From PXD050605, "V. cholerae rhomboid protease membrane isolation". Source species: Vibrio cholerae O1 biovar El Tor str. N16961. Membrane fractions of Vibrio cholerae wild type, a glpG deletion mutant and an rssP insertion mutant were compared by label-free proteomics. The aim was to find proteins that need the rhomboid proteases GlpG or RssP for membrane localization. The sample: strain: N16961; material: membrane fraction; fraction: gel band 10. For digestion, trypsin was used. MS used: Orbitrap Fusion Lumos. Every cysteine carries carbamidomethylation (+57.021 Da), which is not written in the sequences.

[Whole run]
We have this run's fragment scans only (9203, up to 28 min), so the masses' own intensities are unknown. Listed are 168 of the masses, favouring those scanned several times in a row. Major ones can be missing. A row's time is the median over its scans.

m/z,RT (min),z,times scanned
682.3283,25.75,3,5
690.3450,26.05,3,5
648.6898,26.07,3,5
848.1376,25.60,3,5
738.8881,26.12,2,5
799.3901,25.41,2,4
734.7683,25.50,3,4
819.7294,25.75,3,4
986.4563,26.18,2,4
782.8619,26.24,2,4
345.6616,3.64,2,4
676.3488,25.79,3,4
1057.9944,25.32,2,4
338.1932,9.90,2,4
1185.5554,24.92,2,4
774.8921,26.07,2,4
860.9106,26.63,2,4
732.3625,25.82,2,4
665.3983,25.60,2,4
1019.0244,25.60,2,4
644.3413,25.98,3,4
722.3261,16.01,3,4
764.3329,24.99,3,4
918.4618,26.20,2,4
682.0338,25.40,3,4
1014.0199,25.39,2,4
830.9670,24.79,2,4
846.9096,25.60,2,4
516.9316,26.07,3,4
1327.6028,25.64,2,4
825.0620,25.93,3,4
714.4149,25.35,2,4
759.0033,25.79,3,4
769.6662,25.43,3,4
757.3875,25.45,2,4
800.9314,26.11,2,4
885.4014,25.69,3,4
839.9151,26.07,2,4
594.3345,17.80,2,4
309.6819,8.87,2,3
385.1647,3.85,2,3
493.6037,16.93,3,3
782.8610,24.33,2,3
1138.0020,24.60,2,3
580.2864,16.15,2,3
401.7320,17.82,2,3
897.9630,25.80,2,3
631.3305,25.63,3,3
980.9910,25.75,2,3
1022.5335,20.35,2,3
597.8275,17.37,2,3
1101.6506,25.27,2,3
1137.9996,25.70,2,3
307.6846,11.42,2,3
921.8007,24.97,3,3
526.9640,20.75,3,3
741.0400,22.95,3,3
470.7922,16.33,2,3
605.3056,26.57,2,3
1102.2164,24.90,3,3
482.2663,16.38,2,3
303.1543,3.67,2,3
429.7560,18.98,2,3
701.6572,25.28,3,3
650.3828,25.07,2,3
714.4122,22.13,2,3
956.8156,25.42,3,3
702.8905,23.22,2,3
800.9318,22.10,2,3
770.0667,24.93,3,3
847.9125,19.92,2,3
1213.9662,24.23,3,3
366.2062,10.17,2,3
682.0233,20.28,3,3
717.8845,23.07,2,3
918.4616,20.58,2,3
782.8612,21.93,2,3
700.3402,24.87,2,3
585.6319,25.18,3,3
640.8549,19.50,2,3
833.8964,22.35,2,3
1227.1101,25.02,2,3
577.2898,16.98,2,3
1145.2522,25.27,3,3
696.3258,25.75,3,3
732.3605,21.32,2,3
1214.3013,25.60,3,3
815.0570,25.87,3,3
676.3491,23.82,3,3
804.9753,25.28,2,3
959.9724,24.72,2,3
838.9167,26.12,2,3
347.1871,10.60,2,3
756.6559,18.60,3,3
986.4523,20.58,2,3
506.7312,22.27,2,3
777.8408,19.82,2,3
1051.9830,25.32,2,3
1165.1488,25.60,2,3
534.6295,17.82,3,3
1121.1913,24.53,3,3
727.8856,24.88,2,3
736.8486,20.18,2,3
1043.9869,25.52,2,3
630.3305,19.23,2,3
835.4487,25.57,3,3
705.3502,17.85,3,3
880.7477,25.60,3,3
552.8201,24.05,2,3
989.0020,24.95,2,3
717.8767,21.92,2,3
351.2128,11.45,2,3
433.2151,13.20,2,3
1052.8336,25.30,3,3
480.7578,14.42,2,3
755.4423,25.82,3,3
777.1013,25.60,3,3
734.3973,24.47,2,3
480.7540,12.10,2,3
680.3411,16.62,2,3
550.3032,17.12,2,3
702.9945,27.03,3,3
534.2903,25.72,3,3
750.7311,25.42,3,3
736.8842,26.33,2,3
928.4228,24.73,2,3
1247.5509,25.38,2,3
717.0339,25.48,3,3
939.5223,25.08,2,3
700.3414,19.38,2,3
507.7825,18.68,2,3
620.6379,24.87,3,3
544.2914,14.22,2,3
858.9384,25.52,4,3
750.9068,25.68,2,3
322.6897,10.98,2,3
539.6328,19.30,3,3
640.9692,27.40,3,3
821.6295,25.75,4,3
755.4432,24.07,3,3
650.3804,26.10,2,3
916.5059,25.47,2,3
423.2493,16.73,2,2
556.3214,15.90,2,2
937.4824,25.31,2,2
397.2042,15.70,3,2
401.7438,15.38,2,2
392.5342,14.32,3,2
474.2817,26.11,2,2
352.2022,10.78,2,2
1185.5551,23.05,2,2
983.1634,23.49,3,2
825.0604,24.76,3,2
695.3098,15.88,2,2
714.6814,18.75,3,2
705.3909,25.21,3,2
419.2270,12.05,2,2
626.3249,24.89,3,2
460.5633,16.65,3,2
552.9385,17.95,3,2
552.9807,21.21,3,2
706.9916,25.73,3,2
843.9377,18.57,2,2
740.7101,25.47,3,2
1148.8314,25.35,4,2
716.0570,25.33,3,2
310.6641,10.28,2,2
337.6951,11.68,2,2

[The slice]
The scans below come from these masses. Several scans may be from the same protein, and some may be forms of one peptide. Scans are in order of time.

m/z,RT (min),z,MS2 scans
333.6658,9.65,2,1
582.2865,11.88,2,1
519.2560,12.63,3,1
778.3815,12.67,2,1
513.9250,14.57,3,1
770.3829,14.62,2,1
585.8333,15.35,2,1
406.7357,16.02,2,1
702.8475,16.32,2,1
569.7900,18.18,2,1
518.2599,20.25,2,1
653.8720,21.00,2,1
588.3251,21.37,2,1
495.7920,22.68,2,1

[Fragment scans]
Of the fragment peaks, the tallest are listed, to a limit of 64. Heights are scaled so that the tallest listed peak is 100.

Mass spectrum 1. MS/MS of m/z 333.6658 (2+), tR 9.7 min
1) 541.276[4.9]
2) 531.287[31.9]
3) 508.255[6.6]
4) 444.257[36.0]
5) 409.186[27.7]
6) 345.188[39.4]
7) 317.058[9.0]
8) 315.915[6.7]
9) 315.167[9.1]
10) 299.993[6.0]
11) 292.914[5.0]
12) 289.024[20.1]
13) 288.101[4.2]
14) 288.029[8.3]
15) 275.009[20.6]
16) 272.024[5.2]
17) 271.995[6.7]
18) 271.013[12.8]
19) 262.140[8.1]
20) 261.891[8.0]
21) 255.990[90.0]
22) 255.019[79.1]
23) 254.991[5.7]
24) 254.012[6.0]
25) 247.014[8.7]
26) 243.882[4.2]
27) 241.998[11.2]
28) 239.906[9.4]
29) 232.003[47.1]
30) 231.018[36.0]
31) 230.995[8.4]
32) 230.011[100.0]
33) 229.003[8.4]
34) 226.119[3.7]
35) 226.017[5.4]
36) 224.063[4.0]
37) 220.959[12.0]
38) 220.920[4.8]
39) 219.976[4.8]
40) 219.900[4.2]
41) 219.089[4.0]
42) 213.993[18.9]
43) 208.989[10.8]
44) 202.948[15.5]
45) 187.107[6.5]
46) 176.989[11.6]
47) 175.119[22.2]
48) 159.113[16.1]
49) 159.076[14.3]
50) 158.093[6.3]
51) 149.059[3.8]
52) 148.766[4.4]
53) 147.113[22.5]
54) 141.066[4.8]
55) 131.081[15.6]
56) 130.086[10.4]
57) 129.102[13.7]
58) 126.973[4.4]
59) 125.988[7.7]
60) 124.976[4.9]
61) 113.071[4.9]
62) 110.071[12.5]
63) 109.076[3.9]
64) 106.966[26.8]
Sequences that fit: not identified

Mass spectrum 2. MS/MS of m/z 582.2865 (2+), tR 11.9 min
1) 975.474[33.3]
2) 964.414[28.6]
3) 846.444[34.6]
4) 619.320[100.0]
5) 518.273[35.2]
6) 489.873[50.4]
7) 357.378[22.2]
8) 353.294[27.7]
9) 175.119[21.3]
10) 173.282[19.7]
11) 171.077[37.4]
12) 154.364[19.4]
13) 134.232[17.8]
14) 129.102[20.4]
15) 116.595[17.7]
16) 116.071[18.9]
Sequences that fit:
#1 STENITQTNR (0.99)
Ion assignments:
171.077: b2-H2O+
175.119: y1+
518.273: y4+
619.320: y5+
846.444: y7+
975.474: y8+

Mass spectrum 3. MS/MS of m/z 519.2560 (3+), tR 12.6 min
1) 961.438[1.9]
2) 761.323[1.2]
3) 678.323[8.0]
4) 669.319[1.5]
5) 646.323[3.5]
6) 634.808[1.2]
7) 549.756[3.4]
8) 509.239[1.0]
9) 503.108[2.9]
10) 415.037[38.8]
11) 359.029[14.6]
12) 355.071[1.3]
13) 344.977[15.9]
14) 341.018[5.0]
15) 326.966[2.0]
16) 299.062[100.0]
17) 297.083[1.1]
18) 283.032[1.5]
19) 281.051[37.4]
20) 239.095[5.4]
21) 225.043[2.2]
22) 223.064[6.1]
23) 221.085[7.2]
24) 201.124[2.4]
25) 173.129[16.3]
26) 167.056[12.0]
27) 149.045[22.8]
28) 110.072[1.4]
Sequences that fit:
#1 SISAVHSIHDM(+15.99)SQK (0.90)
Ion assignments:
110.072: immonium H
173.129: a2+
201.124: b2+
509.239: y4+
549.756: y9++
634.808: y11++
646.323: y12-CH4SO++
669.319: y12-H2O++
678.323: y12++
761.323: y6+
961.438: y8+

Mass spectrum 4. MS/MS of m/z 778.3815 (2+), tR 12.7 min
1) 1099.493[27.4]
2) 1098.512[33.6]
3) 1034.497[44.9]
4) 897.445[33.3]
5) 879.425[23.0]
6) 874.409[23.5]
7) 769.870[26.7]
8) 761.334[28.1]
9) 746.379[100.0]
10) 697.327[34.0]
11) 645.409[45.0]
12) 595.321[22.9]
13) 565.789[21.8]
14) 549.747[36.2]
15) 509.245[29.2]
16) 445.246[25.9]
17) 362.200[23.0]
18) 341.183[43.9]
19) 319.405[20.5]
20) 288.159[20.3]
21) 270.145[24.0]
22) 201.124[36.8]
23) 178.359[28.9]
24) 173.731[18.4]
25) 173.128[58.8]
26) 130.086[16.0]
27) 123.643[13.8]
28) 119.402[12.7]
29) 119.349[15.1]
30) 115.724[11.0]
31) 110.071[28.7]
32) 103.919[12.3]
Same neutral mass as scan 3, in a different charge state and at about the same time. Shared peaks include that scan's b2+, y4+, y6+ and y9++.
Sequences that fit:
#1 SISAVHSIHDM(+15.99)SQK (0.99)
Ion assignments:
110.071: immonium H
130.086: y1-NH3+
173.128: a2+
201.124: b2+
270.145: b3-H2O+
288.159: b3+
341.183: b4-H2O+
362.200: y3+
509.245: y4+
549.747: y9++
595.321: b6+
697.327: y6-CH4SO+
746.379: p-CH4SO++
761.334: y6+
769.870: p-NH3++
874.409: y7+
897.445: y8-CH4SO+
1034.497: y9-CH4SO+
1098.512: y9+

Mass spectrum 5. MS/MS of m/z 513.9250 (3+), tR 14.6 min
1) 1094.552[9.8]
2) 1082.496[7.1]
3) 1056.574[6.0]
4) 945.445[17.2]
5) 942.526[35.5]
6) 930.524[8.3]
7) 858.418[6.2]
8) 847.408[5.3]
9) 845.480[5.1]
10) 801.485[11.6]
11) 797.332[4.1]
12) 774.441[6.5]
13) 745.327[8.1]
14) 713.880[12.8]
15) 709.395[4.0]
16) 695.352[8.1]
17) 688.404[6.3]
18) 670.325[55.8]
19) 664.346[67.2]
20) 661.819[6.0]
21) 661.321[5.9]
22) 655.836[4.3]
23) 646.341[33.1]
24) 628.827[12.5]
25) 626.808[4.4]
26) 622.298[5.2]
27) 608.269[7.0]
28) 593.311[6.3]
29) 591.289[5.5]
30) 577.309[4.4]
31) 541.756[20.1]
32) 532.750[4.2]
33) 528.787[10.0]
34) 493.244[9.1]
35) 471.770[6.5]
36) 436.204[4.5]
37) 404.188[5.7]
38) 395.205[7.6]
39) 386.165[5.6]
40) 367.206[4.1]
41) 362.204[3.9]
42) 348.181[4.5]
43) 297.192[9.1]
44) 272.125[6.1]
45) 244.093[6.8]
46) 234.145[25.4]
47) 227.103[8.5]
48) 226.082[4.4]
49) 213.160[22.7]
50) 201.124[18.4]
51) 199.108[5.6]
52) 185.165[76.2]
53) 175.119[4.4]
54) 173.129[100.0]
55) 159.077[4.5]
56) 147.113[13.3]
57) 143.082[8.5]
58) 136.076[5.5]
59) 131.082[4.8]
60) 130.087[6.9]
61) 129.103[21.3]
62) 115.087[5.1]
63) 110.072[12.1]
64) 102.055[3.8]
Against scan 3, the neutral mass is about 15.99 Da lighter. The peaks in common include scan 3's b2+. Shifted by that mass, divided by the ion's charge: scan 3's y4+ to 493.244, y6+ to 745.327, y8+ to 945.445, y9++ to 541.756, y11++ to 626.808.
Sequences that fit:
#1 SISAVHSIHDMSQK (0.98)
Ion assignments:
110.072: immonium H
129.103: y1-H2O+
130.087: y1-NH3+
131.082: int SA-CO
147.113: y1+
159.077: int SA
173.129: a2+
201.124: b2+
362.204: y3+
395.205: int SAVH
493.244: y4+
532.750: y9-H2O++
541.756: y9++
577.309: b6-H2O+
591.289: y10++
608.269: y5+
626.808: y11++
661.321: y12-H2O++
661.819: y12-NH3++
664.346: b7-H2O+
670.325: y12++
745.327: y6+
858.418: y7+
945.445: y8+
1082.496: y9+
Likely co-fragmented peptide: LVAAENPAKPLSDSK (3+, m/z 513.95): b2+ 213.160, y2+ 234.145, y4+ 436.204, y6+ 646.341, y9+ 942.526, y10+ 1056.574

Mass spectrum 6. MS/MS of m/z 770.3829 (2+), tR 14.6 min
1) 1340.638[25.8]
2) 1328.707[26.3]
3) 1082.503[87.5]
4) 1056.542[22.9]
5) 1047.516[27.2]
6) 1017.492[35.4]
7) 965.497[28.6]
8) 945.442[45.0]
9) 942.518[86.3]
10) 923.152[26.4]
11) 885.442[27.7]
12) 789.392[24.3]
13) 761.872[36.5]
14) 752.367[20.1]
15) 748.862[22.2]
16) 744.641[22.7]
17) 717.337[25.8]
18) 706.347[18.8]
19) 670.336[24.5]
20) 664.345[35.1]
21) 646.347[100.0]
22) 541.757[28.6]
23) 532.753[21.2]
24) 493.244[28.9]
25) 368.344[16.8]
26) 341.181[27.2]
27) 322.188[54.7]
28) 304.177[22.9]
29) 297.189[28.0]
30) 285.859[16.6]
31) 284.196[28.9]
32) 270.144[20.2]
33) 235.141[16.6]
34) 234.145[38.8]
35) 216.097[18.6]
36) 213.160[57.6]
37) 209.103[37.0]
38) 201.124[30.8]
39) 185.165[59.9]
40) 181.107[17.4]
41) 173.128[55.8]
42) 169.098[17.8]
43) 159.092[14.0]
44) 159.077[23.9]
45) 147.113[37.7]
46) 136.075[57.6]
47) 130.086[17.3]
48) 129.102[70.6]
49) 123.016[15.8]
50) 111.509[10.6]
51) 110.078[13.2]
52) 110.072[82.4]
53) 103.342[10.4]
Same neutral mass as scan 5, in a different charge state and at about the same time. Shared peaks include that scan's b2+, y1+, y4+, y8+, y9+, y9++ and y12++.
Sequences that fit:
#1 SISAVHSIHDMSQK (0.90)
Ion assignments:
110.072: immonium H
129.102: y1-H2O+
130.086: y1-NH3+
147.113: y1+
173.128: a2+
201.124: b2+
270.144: b3-H2O+
341.181: b4-H2O+
493.244: y4+
532.753: y9-H2O++
541.757: y9++
664.345: b7-H2O+
670.336: y12++
761.872: p-NH3++
945.442: y8+
1047.516: b10+
1082.503: y9+

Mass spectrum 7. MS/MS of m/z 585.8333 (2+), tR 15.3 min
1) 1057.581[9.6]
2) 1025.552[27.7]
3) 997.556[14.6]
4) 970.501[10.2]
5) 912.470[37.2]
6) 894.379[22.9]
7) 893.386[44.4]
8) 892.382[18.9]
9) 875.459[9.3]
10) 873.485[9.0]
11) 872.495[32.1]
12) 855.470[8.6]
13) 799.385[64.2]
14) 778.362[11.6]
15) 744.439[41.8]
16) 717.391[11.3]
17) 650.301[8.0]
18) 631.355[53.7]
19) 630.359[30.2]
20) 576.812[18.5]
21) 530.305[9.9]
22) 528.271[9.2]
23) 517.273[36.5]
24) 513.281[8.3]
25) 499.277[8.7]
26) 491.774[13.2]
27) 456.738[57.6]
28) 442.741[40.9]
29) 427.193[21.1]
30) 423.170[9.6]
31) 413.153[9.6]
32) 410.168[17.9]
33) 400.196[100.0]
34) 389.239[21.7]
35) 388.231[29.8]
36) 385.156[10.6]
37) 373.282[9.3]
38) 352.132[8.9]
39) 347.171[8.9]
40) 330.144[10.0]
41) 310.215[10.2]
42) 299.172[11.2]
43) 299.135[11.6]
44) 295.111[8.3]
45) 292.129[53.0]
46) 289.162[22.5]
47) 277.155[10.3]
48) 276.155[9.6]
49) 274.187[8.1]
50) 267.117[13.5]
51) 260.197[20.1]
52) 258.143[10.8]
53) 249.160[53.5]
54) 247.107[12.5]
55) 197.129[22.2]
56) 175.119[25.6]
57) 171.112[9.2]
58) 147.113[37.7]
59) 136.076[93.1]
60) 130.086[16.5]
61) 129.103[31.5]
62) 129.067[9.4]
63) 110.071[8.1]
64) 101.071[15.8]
Sequences that fit:
#1 LGQQLTQQVR (0.99)
Ion assignments:
101.071: immonium Q
171.112: b2+
175.119: y1+
274.187: y2+
299.172: b3+
491.774: y8-H2O++
513.281: y4-NH3+
530.305: y4+
631.355: y5+
744.439: y6+
855.470: y7-NH3+
872.495: y7+
1057.581: y9+
Likely co-fragmented peptide: RYAHVGDIIK (2+, m/z 586.33): y1+ 147.113, y2+ 260.197, y3+ 373.282, b4+ 528.271, b7+ 799.385, b8+ 912.470, b9+ 1025.552

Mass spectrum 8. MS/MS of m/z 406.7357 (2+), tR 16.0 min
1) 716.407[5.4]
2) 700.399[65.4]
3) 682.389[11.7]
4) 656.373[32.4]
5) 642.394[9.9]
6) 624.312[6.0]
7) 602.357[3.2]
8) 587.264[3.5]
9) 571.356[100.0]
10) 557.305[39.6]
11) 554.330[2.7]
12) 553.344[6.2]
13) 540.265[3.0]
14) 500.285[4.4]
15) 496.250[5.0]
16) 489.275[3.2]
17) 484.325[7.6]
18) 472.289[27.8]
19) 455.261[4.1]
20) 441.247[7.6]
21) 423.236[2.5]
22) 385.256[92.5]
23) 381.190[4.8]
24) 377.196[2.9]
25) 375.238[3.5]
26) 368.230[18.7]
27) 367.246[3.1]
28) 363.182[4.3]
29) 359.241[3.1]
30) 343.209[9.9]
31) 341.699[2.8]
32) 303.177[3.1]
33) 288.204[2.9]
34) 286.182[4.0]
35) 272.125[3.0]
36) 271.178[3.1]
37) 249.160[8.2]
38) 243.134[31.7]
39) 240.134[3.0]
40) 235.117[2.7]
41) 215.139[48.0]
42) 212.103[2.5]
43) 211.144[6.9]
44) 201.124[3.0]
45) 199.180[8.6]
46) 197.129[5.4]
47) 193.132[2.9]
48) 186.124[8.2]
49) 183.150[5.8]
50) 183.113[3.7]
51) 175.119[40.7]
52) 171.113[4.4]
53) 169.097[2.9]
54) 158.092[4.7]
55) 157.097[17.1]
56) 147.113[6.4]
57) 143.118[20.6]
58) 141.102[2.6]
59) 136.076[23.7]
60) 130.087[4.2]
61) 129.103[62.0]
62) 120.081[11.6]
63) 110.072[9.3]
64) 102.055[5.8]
Sequences that fit:
#1 GVVGDPLR (0.99)
Ion assignments:
129.103: a2+
157.097: b2+
158.092: y1-NH3+
175.119: y1+
271.178: y2-NH3+
272.125: int VGD
288.204: y2+
367.246: y3-H2O+
368.230: y3-NH3+
385.256: y3+
500.285: y4+
557.305: y5+
656.373: y6+

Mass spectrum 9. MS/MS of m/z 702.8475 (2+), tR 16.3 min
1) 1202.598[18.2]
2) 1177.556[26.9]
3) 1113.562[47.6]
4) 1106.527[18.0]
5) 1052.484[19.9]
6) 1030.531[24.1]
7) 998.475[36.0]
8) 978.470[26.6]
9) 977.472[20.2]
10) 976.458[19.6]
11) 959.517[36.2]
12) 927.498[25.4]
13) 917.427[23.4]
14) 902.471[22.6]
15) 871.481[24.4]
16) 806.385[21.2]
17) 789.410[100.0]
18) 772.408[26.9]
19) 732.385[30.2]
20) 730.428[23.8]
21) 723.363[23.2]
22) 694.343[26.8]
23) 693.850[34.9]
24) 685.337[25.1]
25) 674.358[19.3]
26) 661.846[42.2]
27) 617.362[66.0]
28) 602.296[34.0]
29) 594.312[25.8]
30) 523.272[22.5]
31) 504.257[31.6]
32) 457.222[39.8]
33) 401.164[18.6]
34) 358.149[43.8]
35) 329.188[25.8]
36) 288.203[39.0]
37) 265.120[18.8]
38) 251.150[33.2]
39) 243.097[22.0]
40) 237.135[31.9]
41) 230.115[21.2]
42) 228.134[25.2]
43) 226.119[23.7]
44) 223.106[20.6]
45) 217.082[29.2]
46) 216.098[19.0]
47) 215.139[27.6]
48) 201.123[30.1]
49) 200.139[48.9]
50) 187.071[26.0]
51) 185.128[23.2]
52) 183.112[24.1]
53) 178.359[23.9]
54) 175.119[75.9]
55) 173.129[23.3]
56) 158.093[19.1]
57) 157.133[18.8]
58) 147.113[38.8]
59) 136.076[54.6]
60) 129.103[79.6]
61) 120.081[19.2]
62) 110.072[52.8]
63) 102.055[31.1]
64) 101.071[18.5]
Sequences that fit:
#1 QVGEGGM(+15.99)LLSGGQR (0.90)
Ion assignments:
101.071: a1+
102.055: immonium E
158.093: y1-NH3+
175.119: y1+
200.139: a2+
228.134: b2+
504.257: y5+
693.850: p-H2O++
694.343: p-NH3++
730.428: y7+
927.498: y10-CH4SO+
1113.562: y12-CH4SO+
1177.556: y12+

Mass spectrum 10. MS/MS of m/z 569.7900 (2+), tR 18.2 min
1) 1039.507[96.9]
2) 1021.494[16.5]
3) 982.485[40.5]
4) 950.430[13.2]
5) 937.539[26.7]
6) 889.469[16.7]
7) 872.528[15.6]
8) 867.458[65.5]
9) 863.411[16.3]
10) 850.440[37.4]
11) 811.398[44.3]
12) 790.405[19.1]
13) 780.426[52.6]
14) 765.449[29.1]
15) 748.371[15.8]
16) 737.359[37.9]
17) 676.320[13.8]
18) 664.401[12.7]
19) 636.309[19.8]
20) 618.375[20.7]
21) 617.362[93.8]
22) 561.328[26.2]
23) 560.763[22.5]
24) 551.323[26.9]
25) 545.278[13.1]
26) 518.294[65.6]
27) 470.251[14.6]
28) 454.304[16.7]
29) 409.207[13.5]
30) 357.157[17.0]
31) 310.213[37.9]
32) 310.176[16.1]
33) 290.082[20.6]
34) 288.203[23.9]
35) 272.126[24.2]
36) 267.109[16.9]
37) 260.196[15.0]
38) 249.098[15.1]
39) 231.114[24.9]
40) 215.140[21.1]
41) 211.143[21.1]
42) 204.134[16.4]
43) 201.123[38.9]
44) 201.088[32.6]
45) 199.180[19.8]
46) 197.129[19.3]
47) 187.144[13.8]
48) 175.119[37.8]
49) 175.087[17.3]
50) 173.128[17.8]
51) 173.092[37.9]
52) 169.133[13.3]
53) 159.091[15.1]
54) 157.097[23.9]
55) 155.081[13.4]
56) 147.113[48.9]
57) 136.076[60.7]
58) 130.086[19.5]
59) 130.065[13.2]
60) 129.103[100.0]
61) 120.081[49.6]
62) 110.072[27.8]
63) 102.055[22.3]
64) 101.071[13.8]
Sequences that fit:
#1 VGDSYVTELR (0.99)
Ion assignments:
102.055: immonium E
129.103: a2+
136.076: immonium Y
157.097: b2+
173.128: int VT-CO
175.119: y1+
201.123: int VT
272.126: b3+
288.203: y2+
518.294: y4+
617.362: y5+
780.426: y6+
867.458: y7+
982.485: y8+
1021.494: y9-H2O+
1039.507: y9+
Likely co-fragmented peptide: AETATLGIAYK (2+, m/z 569.31): y1+ 147.113, b2+ 201.088, y2+ 310.176, y5+ 551.323, y6+ 664.401, y7+ 765.449, y9+ 937.539

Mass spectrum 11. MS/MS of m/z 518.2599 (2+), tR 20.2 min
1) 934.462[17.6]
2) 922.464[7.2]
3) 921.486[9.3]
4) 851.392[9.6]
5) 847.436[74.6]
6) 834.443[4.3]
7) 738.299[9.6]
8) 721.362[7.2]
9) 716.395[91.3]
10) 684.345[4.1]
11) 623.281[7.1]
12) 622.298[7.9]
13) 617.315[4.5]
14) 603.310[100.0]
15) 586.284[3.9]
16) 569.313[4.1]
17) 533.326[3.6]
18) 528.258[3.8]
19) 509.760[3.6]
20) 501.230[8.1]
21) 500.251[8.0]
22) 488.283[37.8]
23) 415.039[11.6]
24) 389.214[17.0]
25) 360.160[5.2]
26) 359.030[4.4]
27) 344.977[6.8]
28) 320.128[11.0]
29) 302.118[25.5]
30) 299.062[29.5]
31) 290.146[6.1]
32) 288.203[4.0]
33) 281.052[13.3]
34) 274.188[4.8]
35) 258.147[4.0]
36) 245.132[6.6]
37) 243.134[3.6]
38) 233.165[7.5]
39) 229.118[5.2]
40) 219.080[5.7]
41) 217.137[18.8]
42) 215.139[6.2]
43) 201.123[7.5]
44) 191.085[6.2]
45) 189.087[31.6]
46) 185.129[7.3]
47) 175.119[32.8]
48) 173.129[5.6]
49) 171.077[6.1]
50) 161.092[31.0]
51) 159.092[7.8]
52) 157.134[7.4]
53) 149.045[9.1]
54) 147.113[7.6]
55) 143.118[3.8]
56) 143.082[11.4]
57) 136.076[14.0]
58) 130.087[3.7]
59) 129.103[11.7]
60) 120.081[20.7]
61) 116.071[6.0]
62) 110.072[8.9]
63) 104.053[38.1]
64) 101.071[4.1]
Sequences that fit:
#1 TSMLDVVDR (0.99)
Ion assignments:
104.053: immonium M
161.092: a2+
171.077: b2-H2O+
175.119: y1+
189.087: b2+
191.085: int SM-CO
201.123: int LD-CO
217.137: int ML-CO
219.080: int SM
229.118: int LD
245.132: int ML
290.146: y2+
302.118: b3-H2O+
320.128: b3+
360.160: int MLD
389.214: y3+
488.283: y4+
586.284: y5-NH3+
603.310: y5+
716.395: y6+
847.436: y7+
934.462: y8+

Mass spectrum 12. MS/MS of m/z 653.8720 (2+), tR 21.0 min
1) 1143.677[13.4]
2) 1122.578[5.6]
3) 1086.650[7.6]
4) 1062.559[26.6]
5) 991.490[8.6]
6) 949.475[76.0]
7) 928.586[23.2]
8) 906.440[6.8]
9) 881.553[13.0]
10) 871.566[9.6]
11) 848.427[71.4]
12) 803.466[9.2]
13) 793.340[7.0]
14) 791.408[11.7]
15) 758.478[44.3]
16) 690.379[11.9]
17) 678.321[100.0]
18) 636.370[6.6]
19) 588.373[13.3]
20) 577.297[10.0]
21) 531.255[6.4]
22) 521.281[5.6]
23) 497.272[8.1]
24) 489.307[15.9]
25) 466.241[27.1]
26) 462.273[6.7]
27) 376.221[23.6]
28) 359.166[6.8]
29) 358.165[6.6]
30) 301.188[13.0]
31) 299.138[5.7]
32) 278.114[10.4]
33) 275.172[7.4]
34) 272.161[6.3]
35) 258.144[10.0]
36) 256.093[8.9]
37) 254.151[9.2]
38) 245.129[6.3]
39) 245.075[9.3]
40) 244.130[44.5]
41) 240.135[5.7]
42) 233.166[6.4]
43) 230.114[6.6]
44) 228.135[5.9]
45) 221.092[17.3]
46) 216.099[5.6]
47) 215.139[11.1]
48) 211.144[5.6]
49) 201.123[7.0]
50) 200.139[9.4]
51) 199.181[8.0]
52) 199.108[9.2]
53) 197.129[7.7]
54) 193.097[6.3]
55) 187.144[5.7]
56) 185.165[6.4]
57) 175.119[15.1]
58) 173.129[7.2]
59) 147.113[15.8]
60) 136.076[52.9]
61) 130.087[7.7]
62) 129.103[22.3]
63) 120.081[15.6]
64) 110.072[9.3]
Sequences that fit:
#1 YGGTGLGLVITQK (0.99)
Ion assignments:
129.103: y1-H2O+
130.087: y1-NH3+
136.076: immonium Y
147.113: y1+
193.097: a2+
216.099: int GGT
221.092: b2+
228.135: int GLG
254.151: int TGL-H2O
258.144: y2-NH3+
272.161: int TGL
275.172: y2+
278.114: b3+
376.221: y3+
489.307: y4+
531.255: b6-H2O+
588.373: y5+
758.478: y7+
871.566: y8+
928.586: y9+
1086.650: y11+
1143.677: y12+

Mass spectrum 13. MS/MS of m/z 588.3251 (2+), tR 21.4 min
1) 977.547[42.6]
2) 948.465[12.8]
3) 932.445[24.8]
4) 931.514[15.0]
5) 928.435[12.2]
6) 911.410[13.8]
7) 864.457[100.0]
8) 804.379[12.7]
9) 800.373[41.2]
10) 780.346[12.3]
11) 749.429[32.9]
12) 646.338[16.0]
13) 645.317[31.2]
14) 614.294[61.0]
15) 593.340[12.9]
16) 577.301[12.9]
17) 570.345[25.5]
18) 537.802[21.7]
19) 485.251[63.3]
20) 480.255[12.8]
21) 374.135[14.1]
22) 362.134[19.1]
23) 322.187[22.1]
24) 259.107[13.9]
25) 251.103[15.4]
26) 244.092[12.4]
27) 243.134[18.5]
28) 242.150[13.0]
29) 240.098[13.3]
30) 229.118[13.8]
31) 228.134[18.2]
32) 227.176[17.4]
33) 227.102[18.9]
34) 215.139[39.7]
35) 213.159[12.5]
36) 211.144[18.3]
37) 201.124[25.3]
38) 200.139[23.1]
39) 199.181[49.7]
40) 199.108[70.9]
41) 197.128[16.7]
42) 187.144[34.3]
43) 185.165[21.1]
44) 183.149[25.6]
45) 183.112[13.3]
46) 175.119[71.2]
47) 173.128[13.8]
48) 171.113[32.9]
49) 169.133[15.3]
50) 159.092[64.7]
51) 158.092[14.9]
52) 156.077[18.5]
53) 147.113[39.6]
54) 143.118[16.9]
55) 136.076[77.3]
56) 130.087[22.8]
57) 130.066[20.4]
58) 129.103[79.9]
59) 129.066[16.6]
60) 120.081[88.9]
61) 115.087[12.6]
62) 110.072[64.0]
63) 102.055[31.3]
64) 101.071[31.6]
Sequences that fit:
#1 TPLN(+0.98)GVIGFTR (0.99)
Ion assignments:
120.081: immonium F
158.092: y1-NH3+
171.113: a2+
175.119: y1+
199.108: b2+
480.255: y4+
537.802: y10++
593.340: y5+
749.429: y7+
864.457: y8+
977.547: y9+

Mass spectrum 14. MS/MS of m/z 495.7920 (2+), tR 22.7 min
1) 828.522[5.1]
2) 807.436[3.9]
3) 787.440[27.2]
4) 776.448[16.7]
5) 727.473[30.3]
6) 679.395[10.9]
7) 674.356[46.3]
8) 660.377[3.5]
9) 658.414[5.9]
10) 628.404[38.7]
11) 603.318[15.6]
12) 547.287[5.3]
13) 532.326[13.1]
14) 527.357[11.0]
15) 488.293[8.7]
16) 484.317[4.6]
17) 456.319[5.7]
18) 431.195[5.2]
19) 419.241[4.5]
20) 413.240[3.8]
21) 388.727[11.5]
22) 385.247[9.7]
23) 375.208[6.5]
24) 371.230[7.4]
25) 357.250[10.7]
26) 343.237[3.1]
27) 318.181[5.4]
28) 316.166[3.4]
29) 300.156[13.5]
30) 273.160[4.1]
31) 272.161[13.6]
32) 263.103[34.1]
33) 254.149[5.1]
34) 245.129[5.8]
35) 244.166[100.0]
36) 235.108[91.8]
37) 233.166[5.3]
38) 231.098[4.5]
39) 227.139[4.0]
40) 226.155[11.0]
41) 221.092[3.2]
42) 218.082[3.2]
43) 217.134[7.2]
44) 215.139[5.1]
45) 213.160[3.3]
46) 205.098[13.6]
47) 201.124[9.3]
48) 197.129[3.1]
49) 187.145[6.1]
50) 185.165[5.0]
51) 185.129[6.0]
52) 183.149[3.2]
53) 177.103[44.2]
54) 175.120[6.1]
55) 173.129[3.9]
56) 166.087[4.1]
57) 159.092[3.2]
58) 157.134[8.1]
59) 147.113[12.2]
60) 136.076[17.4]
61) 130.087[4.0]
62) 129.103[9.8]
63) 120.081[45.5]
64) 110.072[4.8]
Sequences that fit:
#1 DFVTAVLPK at M+1 (0.90)
Ion assignments:
120.081: immonium F
129.103: y1-H2O+
130.087: y1-NH3+
147.113: y1+
173.129: int VT-CO
185.165: int VL-CO
201.124: int VT
213.160: int VL
226.155: y2-H2O+
227.139: y2-NH3+
235.108: a2+
244.166: y2+
254.149: int VTA-H2O
263.103: b2+
272.161: int VTA
357.250: y3+
371.230: int VTAV
385.247: int TAVL
456.319: y4+
527.357: y5+
628.404: y6+
727.473: y7+
Likely co-fragmented peptide: GFIADLMPK (2+, m/z 496.27): b2+ 205.098, b3+ 318.181, y3+ 375.208, y4+ 488.293, y5+ 603.318, y6+ 674.356, y7+ 787.440

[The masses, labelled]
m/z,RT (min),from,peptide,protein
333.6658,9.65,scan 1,unlabelled,-
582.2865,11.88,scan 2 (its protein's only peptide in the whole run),STENITQTNR,"TonB system receptor, putative (Q9KNA1) (rests on one peptide)"
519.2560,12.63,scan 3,SISAVHSIHDM(+15.99)SQK,Methyl-accepting chemotaxis protein (Q9KKL5)
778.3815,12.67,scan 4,SISAVHSIHDM(+15.99)SQK,Methyl-accepting chemotaxis protein (Q9KKL5)
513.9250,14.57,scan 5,SISAVHSIHDMSQK,Methyl-accepting chemotaxis protein (Q9KKL5)
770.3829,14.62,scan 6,SISAVHSIHDMSQK,Methyl-accepting chemotaxis protein (Q9KKL5)
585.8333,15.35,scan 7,LGQQLTQQVR,Methyl-accepting chemotaxis protein (Q9KKL5)
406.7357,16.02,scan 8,GVVGDPLR,histidine kinase (Q9KPC0)
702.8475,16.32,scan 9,QVGEGGM(+15.99)LLSGGQR,Toxin secretion ATP-binding protein (Q9KKL9)
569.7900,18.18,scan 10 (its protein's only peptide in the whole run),VGDSYVTELR,Lipoprotein (Q9KQ01) (rests on one peptide)
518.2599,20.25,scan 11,TSMLDVVDR,Toxin secretion ATP-binding protein (Q9KKL9)
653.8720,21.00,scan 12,YGGTGLGLVITQK,histidine kinase (Q9KPC0)
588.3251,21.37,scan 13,TPLN(+0.98)GVIGFTR,histidine kinase (Q9KPC0)
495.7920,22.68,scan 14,DFVTAVLPK at M+1,Sec translocon accessory complex subunit YajC (Q9KTY8)

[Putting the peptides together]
- Scans 3, 4, 5, 6 and 7: 2 peptides of Methyl-accepting chemotaxis protein (VC_A1088, Q9KKL5). These scans cover residues 164-177 and 297-306 of its 384 residues.
- Scans 8, 12 and 13: 3 peptides of histidine kinase (VC_2453, Q9KPC0). These scans cover residues 304-314, 399-406 and 477-489 of its 927 residues.
- Scans 9 and 11: 2 peptides of Toxin secretion ATP-binding protein (VC_A1084, Q9KKL9). These scans cover residues 599-612 and 665-673 of its 704 residues.